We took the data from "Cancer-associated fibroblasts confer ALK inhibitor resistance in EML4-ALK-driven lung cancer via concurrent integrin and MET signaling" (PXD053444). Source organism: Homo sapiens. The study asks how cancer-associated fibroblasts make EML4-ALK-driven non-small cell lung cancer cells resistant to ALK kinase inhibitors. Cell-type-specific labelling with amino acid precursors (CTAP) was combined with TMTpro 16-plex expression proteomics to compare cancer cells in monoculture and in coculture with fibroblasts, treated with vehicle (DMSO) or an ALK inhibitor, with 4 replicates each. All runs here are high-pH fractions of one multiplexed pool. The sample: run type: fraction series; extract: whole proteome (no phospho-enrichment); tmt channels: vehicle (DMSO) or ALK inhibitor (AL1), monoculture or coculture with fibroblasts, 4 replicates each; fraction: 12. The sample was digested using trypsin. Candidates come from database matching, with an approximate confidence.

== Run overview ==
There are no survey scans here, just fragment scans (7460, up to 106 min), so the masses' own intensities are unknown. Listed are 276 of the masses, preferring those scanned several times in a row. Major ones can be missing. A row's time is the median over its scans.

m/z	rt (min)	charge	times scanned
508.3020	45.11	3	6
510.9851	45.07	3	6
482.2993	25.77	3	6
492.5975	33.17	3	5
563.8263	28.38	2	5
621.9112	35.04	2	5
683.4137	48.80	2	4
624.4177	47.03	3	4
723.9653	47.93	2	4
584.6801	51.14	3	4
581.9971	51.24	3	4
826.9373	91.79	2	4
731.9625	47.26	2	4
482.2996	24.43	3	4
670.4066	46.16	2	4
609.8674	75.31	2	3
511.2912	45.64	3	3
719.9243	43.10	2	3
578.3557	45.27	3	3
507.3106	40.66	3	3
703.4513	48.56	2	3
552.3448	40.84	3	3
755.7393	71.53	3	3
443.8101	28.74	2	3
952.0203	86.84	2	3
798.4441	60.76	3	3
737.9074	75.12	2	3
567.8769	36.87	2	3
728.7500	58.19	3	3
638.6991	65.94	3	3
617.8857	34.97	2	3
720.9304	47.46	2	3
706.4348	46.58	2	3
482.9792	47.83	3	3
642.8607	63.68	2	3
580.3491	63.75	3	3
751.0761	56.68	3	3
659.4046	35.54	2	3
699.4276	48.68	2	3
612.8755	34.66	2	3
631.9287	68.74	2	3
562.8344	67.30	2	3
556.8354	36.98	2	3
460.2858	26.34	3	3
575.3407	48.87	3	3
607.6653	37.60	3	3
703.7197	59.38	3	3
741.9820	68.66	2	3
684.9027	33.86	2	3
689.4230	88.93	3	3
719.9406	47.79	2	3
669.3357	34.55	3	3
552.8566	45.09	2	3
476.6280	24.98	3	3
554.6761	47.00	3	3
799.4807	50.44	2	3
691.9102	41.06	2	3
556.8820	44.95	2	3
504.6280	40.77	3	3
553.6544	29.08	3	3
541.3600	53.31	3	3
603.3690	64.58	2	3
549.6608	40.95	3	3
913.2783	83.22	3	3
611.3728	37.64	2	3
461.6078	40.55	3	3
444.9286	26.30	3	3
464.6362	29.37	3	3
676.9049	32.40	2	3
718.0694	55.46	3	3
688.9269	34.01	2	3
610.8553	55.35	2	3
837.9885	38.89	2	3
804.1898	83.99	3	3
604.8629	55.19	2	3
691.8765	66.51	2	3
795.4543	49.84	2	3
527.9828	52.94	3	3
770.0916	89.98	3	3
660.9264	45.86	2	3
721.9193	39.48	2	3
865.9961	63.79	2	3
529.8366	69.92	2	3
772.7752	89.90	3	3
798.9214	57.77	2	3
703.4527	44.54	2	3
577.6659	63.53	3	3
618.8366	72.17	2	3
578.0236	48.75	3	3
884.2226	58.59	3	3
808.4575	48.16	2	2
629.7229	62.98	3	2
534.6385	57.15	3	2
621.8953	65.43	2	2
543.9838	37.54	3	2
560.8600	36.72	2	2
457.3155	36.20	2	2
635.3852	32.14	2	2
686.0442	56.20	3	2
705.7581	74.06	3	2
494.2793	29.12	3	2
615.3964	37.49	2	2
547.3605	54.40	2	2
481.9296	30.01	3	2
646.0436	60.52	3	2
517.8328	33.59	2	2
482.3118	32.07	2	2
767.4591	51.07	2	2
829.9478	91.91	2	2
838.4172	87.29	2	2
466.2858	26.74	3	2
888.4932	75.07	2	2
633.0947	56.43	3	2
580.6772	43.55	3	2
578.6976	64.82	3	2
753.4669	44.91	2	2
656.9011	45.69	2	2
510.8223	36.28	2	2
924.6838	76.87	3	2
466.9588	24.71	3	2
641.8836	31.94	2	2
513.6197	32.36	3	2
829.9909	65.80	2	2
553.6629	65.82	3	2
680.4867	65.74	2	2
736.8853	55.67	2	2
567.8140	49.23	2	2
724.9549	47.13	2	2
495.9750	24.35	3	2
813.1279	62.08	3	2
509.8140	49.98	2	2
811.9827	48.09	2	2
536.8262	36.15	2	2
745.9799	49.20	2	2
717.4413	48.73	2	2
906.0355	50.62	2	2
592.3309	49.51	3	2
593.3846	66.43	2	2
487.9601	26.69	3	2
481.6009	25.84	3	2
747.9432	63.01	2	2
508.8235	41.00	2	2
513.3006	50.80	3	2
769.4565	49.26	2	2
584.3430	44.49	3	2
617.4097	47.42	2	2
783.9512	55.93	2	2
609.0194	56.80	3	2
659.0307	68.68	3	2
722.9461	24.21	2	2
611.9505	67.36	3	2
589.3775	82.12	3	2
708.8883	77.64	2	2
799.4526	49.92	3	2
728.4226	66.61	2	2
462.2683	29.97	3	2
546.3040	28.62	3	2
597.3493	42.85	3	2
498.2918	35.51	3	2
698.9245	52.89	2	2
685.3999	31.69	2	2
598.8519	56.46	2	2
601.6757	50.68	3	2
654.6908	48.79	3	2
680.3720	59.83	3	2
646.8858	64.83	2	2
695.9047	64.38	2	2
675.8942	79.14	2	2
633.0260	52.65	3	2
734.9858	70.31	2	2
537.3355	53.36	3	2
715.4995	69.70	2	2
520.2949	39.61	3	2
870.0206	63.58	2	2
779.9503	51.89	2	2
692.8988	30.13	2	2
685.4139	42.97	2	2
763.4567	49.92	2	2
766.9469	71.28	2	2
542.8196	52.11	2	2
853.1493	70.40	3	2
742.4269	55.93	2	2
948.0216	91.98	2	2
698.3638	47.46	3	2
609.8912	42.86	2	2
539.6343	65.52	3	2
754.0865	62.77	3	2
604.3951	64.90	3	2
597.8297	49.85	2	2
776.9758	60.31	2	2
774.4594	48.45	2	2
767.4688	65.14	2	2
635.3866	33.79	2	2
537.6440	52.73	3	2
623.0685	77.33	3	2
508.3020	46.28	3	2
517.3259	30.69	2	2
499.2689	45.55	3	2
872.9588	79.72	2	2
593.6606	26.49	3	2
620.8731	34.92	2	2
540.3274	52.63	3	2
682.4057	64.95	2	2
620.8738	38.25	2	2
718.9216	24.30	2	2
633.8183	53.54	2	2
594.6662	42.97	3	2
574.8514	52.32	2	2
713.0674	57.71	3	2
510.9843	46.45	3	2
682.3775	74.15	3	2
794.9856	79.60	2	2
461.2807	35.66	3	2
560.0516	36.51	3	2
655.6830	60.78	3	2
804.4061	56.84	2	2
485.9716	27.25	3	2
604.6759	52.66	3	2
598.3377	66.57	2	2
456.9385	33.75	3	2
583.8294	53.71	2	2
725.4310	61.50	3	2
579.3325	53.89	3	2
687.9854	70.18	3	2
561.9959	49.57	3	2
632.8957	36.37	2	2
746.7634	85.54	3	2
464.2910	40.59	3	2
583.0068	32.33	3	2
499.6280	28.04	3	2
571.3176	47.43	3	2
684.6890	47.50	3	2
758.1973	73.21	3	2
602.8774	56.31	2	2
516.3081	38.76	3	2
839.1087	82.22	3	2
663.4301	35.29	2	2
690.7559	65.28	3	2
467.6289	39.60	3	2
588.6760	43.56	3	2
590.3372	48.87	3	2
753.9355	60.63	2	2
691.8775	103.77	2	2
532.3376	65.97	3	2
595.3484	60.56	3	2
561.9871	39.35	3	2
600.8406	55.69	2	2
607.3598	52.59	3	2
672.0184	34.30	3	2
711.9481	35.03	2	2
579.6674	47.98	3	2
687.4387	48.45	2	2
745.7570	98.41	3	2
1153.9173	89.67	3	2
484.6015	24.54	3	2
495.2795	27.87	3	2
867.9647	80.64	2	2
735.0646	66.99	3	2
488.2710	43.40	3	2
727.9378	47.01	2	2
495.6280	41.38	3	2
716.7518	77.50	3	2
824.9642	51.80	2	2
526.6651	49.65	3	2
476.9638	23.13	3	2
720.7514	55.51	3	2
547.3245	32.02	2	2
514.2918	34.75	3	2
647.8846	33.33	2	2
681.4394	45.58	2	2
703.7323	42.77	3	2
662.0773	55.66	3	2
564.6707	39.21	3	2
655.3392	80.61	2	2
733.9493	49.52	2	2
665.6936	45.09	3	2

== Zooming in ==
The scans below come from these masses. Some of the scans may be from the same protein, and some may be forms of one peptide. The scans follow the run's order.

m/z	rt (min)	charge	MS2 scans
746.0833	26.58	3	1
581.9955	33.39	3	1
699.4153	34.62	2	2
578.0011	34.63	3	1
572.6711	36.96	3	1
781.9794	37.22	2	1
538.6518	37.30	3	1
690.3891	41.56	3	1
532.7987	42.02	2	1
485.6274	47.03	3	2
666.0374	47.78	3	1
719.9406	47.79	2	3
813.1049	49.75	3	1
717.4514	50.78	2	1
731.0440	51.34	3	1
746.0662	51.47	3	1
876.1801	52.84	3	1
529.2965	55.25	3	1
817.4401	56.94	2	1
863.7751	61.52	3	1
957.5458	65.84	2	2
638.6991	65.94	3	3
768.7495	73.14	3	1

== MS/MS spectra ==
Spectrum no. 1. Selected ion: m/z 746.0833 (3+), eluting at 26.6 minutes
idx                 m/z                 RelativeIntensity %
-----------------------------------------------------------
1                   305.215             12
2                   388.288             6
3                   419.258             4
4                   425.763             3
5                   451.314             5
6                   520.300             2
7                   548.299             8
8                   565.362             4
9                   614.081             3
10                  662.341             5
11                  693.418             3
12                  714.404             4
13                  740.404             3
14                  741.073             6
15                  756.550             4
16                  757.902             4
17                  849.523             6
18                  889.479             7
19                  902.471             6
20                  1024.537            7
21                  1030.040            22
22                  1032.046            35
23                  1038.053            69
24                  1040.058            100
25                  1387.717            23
Interpreted peaks:
1387.717	b9
305.215	cleaved tag
548.299	b2
889.479	b5
849.523	y4
662.341	b3
451.314	y1
419.258	b1
565.362	y2
740.404	p-NH3^3
693.418	y3
520.300	a2
Candidates:
* (+304.21)-NENARQQLERQNK(+304.21) - 99%

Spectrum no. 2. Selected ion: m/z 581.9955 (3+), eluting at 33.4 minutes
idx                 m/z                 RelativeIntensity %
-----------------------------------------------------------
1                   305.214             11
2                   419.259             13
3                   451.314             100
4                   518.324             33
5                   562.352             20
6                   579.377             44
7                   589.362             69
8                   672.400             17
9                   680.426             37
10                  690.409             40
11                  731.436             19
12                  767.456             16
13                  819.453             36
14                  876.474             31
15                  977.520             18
Interpreted peaks:
451.314	y1
589.362	b3
579.377	y2
690.409	b4
680.426	y3
819.453	b5
518.324	b2
876.474	b6
562.352	y2-NH3
977.520	b7
672.400	b4-H2O
767.456	y4
419.259	b1
305.214	cleaved tag
Candidates:
* (+304.21)-NVATEGTSTQK(+304.21) - 99%

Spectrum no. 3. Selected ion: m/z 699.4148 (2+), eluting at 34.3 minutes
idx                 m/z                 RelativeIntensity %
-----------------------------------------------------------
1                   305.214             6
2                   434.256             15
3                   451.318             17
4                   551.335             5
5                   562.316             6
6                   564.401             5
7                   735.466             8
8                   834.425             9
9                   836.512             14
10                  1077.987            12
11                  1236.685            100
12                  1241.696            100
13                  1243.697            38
Interpreted peaks:
451.318	y1
434.256	b1
836.512	y5
834.425	b5
735.466	y4
562.316	b2
305.214	cleaved tag
564.401	y2
Candidates:
* (+304.21)-EQTGNLK(+304.21) - 99%

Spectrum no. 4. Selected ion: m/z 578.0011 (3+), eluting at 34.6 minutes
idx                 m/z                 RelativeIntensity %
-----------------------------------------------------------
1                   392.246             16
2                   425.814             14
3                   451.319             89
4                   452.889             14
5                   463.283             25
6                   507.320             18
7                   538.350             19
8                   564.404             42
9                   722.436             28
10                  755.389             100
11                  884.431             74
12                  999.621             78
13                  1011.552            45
Interpreted peaks:
755.389	b4
451.319	y1
884.431	b5
564.404	y2
463.283	b2
392.246	b1
Candidates:
* (+304.21)-SAYEEQRIK(+304.21) - 99%

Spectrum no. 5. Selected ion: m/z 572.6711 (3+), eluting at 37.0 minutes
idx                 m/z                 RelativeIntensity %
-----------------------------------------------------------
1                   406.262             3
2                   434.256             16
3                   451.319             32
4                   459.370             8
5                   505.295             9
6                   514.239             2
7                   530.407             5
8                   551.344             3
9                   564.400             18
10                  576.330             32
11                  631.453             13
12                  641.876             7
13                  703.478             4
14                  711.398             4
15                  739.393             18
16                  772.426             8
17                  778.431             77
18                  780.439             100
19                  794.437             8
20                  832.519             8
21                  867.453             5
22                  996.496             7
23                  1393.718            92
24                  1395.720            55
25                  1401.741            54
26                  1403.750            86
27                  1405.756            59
Interpreted peaks:
451.319	y1
576.330	b3
564.400	y2
739.393	b4
434.256	b1
505.295	b2
832.519	y4-NH3
996.496	b6
641.876	y8^2
867.453	b5
711.398	a4
703.478	y3-NH3
406.262	a1
Candidates:
* (+304.21)-EAAYQERLK(+304.21) - 99%

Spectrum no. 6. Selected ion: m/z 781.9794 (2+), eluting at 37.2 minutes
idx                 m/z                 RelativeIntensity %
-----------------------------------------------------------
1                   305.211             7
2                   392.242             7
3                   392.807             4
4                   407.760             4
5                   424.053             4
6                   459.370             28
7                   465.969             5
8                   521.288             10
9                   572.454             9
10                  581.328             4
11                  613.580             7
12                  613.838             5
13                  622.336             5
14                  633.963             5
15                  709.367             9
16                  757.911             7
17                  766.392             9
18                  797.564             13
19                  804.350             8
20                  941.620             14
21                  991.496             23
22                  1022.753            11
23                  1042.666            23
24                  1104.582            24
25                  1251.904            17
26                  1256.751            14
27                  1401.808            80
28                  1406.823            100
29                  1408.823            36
Interpreted peaks: none made
Candidates: no peptide assigned

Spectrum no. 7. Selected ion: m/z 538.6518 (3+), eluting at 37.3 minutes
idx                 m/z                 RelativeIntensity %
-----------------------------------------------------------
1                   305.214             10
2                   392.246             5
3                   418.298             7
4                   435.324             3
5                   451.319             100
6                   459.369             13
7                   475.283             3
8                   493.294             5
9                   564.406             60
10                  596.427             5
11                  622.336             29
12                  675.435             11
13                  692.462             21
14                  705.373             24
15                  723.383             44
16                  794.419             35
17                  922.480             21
Interpreted peaks:
451.319	y1
564.406	y2
723.383	b4
794.419	b5
622.336	b3
705.373	b4-H2O
922.480	b6
692.462	y3
675.435	y3-NH3
305.214	cleaved tag
493.294	b2
392.246	b1
475.283	b2-H2O
Candidates:
* (+304.21)-STETAQQLK(+304.21) - 99%

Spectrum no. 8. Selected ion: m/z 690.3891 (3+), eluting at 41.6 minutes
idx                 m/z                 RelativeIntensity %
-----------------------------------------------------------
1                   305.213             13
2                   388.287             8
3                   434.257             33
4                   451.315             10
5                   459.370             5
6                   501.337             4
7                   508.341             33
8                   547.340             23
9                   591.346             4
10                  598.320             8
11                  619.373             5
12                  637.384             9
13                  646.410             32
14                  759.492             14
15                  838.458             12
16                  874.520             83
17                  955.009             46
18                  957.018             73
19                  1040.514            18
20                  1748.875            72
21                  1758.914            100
Interpreted peaks:
874.520	b5
508.341	y2
434.257	b1
646.410	b3
547.340	b2
759.492	b4
305.213	cleaved tag
838.458	y5
451.315	y1
637.384	y3
598.320	y8^2
619.373	y3-H2O
Candidates:
* (+304.21)-ELVLDNSRSNEGK(+304.21) - 99%

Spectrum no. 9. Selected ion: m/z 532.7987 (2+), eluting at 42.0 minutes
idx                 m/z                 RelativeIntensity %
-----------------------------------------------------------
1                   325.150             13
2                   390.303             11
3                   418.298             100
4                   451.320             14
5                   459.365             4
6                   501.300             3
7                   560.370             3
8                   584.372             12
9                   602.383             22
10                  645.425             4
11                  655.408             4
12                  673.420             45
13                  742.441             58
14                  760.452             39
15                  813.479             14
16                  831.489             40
Interpreted peaks:
418.298	b1
742.441	b5-H2O
673.420	b4
831.489	b6
760.452	b5
602.383	b3
813.479	b6-H2O
584.372	b3-H2O
390.303	a1
655.408	b4-H2O
645.425	a4
Candidates:
* (+304.21)-LPSASAQS - 99%

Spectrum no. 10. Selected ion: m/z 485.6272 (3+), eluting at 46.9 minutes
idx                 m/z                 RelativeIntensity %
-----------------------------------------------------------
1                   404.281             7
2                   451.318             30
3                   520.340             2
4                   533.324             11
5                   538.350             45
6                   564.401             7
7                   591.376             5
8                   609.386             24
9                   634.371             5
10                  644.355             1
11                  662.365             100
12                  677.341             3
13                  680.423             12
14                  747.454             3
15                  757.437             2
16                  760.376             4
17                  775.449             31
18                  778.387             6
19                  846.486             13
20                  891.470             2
Interpreted peaks:
662.365	b3
538.350	y2
775.449	b4
451.318	y1
609.386	y3
846.486	b5
680.423	y4
533.324	b2
404.281	b1
591.376	y3-H2O
634.371	a3
747.454	a4
757.437	b4-H2O
520.340	y2-H2O
644.355	b3-H2O
Candidates:
* (+304.21)-VEEIAASK(+304.21) - 99%

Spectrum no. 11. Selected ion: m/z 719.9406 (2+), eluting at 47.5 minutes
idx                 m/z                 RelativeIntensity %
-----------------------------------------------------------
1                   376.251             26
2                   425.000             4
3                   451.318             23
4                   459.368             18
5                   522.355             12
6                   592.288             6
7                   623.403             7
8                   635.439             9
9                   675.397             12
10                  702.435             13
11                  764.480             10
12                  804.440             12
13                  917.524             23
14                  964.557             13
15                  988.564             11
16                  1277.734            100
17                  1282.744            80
Interpreted peaks:
376.251	b1
917.524	b6
451.318	y1
964.557	y6
522.355	y2
675.397	b4
804.440	b5
988.564	b7
764.480	y4
635.439	y3
Candidates:
* (+304.21)-AVAEELAK(+304.21) - 99%

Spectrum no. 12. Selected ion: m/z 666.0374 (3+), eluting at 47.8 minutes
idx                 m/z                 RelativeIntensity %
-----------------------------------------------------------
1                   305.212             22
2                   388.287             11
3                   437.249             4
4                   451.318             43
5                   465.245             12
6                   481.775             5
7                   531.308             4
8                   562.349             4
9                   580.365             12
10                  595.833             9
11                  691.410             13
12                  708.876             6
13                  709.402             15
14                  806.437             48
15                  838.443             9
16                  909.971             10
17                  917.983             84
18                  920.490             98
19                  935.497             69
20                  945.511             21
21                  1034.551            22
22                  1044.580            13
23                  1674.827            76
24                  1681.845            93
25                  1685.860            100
Interpreted peaks:
935.497	y5
806.437	b4
451.318	y1
1034.551	y6
305.212	cleaved tag
945.511	b5-NH3
709.402	y3
691.410	b3
1044.580	b6-NH3
465.245	b1
580.365	y2
838.443	y4
595.833	y7^2
708.876	b9^2
481.775	b5^2
562.349	y2-H2O
437.249	a1
531.308	b6^2
Candidates:
* (+304.21)-C(+57.02)LLDRVPEEEK(+304.21) - 99%

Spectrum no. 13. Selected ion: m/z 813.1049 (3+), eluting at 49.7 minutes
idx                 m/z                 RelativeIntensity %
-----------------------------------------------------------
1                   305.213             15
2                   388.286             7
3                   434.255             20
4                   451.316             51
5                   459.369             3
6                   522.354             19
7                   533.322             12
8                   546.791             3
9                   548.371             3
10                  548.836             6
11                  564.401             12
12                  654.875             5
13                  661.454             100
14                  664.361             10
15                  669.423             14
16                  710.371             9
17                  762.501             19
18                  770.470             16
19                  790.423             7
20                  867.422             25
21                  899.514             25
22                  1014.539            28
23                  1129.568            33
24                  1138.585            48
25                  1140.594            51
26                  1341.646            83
Interpreted peaks:
1341.646	y9
451.316	y1
1129.568	y7
1014.539	y6
899.514	y5
434.255	b1
522.354	y2
770.470	y4
305.213	cleaved tag
669.423	y3
533.322	b2
664.361	b3
548.836	b4^2
654.875	b6^2
Candidates:
* (+304.21)-EVMK(+304.21)PDDDETFAK(+304.21) - 99%

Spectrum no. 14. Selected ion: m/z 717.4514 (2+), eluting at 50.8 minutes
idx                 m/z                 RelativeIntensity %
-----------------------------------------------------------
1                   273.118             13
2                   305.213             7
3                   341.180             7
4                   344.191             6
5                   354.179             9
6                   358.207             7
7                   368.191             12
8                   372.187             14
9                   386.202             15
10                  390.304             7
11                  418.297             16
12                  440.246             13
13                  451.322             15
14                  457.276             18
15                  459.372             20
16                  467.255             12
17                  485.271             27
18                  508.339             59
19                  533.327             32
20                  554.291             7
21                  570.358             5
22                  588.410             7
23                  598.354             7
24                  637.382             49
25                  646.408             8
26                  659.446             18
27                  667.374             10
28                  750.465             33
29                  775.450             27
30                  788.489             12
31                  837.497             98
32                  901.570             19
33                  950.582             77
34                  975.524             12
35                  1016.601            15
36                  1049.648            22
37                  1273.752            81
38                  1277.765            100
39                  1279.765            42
Interpreted peaks:
533.327	b2
901.570	y5
418.297	b1
1016.601	y6
451.322	y1
788.489	y4
646.408	b3
305.213	cleaved tag
390.304	a1
Candidates:
* (+304.21)-IDIIHSK(+304.21) - 90%

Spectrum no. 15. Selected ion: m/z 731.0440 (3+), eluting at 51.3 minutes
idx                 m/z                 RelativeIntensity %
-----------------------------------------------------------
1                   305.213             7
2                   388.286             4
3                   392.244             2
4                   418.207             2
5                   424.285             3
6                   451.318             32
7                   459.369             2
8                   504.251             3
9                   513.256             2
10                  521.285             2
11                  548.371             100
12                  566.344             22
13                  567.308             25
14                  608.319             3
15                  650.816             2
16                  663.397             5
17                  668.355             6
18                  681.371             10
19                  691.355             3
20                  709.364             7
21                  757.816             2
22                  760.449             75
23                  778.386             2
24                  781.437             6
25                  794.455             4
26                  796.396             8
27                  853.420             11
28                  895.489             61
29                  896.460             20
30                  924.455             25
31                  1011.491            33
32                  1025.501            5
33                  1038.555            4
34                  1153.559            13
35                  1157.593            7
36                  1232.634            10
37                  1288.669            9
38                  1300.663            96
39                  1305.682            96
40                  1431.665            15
Interpreted peaks:
548.371	y2
760.449	y4
451.318	y1
924.455	b7
1431.665	b11
1153.559	b9
853.420	b6
796.396	b5
305.213	cleaved tag
709.364	b4
1025.501	b8
663.397	y3
1038.555	y6
608.319	b3
691.355	b4-H2O
521.285	b2
778.386	b5-H2O
392.244	b1
Candidates:
* (+304.21)-SESTSGATQFMPDPK(+304.21) - 99%
Another precursor seems to contribute: (+304.21)-FDTIDDK(+304.21) (2+, m/z 731.41): y2 566.344, b2 567.308, b3 668.355, y3 681.371, b4 781.437, y4 794.455, b5 896.460, b6 1011.491

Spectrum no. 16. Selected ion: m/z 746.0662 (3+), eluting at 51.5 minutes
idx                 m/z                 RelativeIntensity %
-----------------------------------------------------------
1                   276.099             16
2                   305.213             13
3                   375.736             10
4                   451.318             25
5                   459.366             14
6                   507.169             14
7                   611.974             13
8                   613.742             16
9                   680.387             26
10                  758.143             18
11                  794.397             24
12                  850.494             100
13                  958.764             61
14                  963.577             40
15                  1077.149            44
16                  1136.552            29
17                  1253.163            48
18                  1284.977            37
Interpreted peaks:
850.494	y5
963.577	y6
1136.552	b7
680.387	y3
451.318	y1
794.397	b4
305.213	cleaved tag
Candidates:
* (+304.21)-VC(+57.02)TELDNHLGINDK(+304.21) - 90%

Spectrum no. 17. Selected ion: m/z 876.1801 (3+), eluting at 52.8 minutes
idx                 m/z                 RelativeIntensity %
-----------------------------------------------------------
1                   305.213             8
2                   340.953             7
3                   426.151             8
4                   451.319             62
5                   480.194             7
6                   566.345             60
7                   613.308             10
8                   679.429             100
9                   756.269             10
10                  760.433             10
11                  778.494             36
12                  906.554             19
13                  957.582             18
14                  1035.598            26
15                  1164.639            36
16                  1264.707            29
Interpreted peaks:
679.429	y3
451.319	y1
566.345	y2
1164.639	y7
778.494	y4
1035.598	y6
906.554	y5
305.213	cleaved tag
Candidates:
* (+304.21)-K(+304.21)EPTQAVVEEQVLDK(+304.21) picked at isotope +1 - 98%

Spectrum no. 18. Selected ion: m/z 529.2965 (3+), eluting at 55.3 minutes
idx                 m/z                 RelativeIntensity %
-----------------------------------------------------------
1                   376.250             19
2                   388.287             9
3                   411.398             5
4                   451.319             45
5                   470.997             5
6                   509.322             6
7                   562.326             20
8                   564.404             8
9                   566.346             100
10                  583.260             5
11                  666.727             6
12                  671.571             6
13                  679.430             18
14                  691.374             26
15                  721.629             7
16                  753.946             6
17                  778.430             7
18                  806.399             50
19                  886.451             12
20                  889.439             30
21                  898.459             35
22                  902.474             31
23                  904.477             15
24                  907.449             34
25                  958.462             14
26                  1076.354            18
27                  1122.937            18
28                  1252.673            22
Interpreted peaks:
566.346	y2
806.399	b4
451.319	y1
907.449	b5
889.439	b5-H2O
691.374	b3
562.326	b2
376.250	b1
679.430	y3
Candidates:
* (+304.21)-AWEDTLDK(+304.21) - 99%

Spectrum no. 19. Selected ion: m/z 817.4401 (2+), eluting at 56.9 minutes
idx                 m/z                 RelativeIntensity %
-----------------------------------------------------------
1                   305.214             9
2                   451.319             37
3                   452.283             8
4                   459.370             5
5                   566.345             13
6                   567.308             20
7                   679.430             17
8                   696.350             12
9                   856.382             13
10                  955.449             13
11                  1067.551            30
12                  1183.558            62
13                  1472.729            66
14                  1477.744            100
Interpreted peaks:
1183.558	b7
451.319	y1
567.308	b2
679.430	y3
955.449	b5
566.345	y2
856.382	b4
696.350	b3
305.214	cleaved tag
452.283	b1
Candidates:
* (+304.21)-FDEC(+57.02)VLDK(+304.21) - 99%

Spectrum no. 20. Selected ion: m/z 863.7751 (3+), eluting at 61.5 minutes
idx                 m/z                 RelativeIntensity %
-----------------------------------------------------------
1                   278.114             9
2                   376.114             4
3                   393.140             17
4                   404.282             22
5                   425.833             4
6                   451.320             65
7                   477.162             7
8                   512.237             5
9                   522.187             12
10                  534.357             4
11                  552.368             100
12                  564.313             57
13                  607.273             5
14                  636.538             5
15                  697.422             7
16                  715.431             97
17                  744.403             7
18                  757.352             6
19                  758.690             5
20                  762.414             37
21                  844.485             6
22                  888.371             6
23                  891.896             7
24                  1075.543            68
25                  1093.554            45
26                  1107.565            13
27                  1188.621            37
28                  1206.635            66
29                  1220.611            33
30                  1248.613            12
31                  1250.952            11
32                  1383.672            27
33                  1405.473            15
Interpreted peaks:
552.368	y2
715.431	y3
1075.543	b7-H2O
1206.635	b8
451.320	y1
564.313	b2
1093.554	b7
762.414	b4
1188.621	b8-H2O
1220.611	y7
1383.672	y8
404.282	b1
393.140	internal YND
278.114	internal YN
744.403	b4-H2O
697.422	y3-H2O
844.485	y4-H2O
534.357	y2-H2O
Candidates:
* (+304.21)-VC(+57.02)PTTETIYNDEFYTK(+304.21) - 99%

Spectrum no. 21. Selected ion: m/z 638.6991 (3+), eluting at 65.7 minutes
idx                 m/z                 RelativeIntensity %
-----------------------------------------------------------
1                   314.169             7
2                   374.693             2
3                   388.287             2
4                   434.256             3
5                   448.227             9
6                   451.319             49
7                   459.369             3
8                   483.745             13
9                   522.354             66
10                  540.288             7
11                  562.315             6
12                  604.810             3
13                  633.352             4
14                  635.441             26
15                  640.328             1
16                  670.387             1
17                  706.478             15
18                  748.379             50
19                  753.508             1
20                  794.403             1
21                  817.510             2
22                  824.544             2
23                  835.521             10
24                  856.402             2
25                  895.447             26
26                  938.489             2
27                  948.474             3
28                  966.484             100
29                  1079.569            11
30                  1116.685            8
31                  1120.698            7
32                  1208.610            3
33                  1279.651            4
Interpreted peaks:
966.484	b6
522.354	y2
748.379	b4
451.319	y1
895.447	b5
635.441	y3
706.478	y4
1079.569	b7
835.521	y5
314.169	internal AIE
562.315	b2
1279.651	b9
633.352	b3
1208.610	b8
948.474	b6-H2O
434.256	b1
817.510	y5-H2O
938.489	a6
Candidates:
* (+304.21)-EQADFAIEALAK(+304.21) - 95%

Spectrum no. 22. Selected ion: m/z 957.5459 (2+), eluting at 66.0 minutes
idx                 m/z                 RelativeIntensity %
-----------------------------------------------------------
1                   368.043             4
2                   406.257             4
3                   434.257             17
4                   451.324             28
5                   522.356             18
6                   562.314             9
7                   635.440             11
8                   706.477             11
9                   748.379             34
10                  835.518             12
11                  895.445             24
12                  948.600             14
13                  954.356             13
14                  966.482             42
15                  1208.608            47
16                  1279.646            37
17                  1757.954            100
Same neutral mass as scan 21, in a different charge state and at about the same time. Recurring here: that scan's b5, b6, b8, b9, y2, y3, y4 and y5.
Interpreted peaks:
1208.608	b8
966.482	b6
1279.646	b9
748.379	b4
895.445	b5
522.356	y2
434.257	b1
948.600	y6
835.518	y5
706.477	y4
635.440	y3
562.314	b2
406.257	a1
Candidates:
* (+304.21)-EQADFAIEALAK(+304.21) - 95%

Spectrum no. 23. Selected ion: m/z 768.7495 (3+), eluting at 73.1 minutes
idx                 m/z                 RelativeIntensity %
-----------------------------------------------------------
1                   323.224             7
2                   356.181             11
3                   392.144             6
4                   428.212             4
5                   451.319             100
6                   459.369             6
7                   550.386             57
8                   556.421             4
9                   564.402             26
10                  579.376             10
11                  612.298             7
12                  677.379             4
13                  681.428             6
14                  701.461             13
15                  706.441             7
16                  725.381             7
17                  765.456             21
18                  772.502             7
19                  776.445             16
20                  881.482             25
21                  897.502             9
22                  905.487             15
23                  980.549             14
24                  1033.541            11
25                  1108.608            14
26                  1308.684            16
Interpreted peaks:
451.319	y1
550.386	y2
881.482	b7
1308.684	b11
1108.608	b9
980.549	b8
356.181	b3
897.502	y5
612.298	b5
725.381	b6
681.428	y3
428.212	internal VQEA
Candidates:
* (+42.01)-AELQQLRVQEAVESMVK(+304.21) - 90%
Another precursor seems to contribute: (+304.21)-VSEGVEQFEDIWQK(+304.21) (3+, m/z 768.08): y2 579.376, b4 677.379, y3 765.456, b5 776.445, b6 905.487, b7 1033.541

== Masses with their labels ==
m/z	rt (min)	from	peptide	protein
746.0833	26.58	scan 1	(+304.21)-NENARQQLERQNK(+304.21)	MYH9
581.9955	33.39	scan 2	(+304.21)-NVATEGTSTQK(+304.21)	DDX24
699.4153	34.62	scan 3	(+304.21)-EQTGNLK(+304.21)	DDX24
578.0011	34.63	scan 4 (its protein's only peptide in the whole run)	(+304.21)-SAYEEQRIK(+304.21)	EIF3A (rests on one peptide)
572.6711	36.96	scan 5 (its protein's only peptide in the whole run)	(+304.21)-EAAYQERLK(+304.21)	RBM25 (rests on one peptide)
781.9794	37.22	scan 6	unknown	-
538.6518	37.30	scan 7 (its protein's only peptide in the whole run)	(+304.21)-STETAQQLK(+304.21)	NELFA (rests on one peptide)
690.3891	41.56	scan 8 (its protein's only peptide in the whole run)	(+304.21)-ELVLDNSRSNEGK(+304.21)	ANP32A (rests on one peptide)
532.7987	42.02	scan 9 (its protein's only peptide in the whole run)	(+304.21)-LPSASAQS	MRPL2 (rests on one peptide)
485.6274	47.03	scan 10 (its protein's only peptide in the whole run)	(+304.21)-VEEIAASK(+304.21)	RPL18A (rests on one peptide)
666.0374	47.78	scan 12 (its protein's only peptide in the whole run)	(+304.21)-C(+57.02)LLDRVPEEEK(+304.21)	PRMT5 (rests on one peptide)
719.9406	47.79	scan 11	(+304.21)-AVAEELAK(+304.21)	TBRG4
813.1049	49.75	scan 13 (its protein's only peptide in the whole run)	(+304.21)-EVMK(+304.21)PDDDETFAK(+304.21)	SVIL (rests on one peptide)
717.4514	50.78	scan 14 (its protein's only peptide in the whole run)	(+304.21)-IDIIHSK(+304.21)	DMD (rests on one peptide)
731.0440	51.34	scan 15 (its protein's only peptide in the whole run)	(+304.21)-SESTSGATQFMPDPK(+304.21)	APOOL (rests on one peptide)
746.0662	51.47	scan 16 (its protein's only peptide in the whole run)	(+304.21)-VC(+57.02)TELDNHLGINDK(+304.21)	DHX8 (rests on one peptide)
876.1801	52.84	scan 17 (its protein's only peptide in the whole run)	(+304.21)-K(+304.21)EPTQAVVEEQVLDK(+304.21) picked at isotope +1	EPB41L2 (rests on one peptide)
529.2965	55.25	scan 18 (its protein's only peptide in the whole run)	(+304.21)-AWEDTLDK(+304.21)	ECM1 (rests on one peptide)
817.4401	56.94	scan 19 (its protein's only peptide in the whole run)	(+304.21)-FDEC(+57.02)VLDK(+304.21)	NDUFA8 (rests on one peptide)
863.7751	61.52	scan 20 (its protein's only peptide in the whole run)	(+304.21)-VC(+57.02)PTTETIYNDEFYTK(+304.21)	UBA6 (rests on one peptide)
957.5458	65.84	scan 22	(+304.21)-EQADFAIEALAK(+304.21)	MYH9 (or a close relative)
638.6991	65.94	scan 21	(+304.21)-EQADFAIEALAK(+304.21)	MYH9 (or a close relative)
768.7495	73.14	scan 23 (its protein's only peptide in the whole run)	(+42.01)-AELQQLRVQEAVESMVK(+304.21)	FAM136A (rests on one peptide)

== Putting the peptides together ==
- Scans 1, 21 and 22: 2 peptides of Myosin-9 (MYH9, P35579). These scans cover residues 408-419 and 1776-1788 of its 1960 residues. 1 of the peptides could also come from a close relative.
- Scans 2 and 3: 2 peptides of ATP-dependent RNA helicase DDX24 (DDX24, Q9GZR7). These scans cover residues 106-116 and 364-370 of its 859 residues.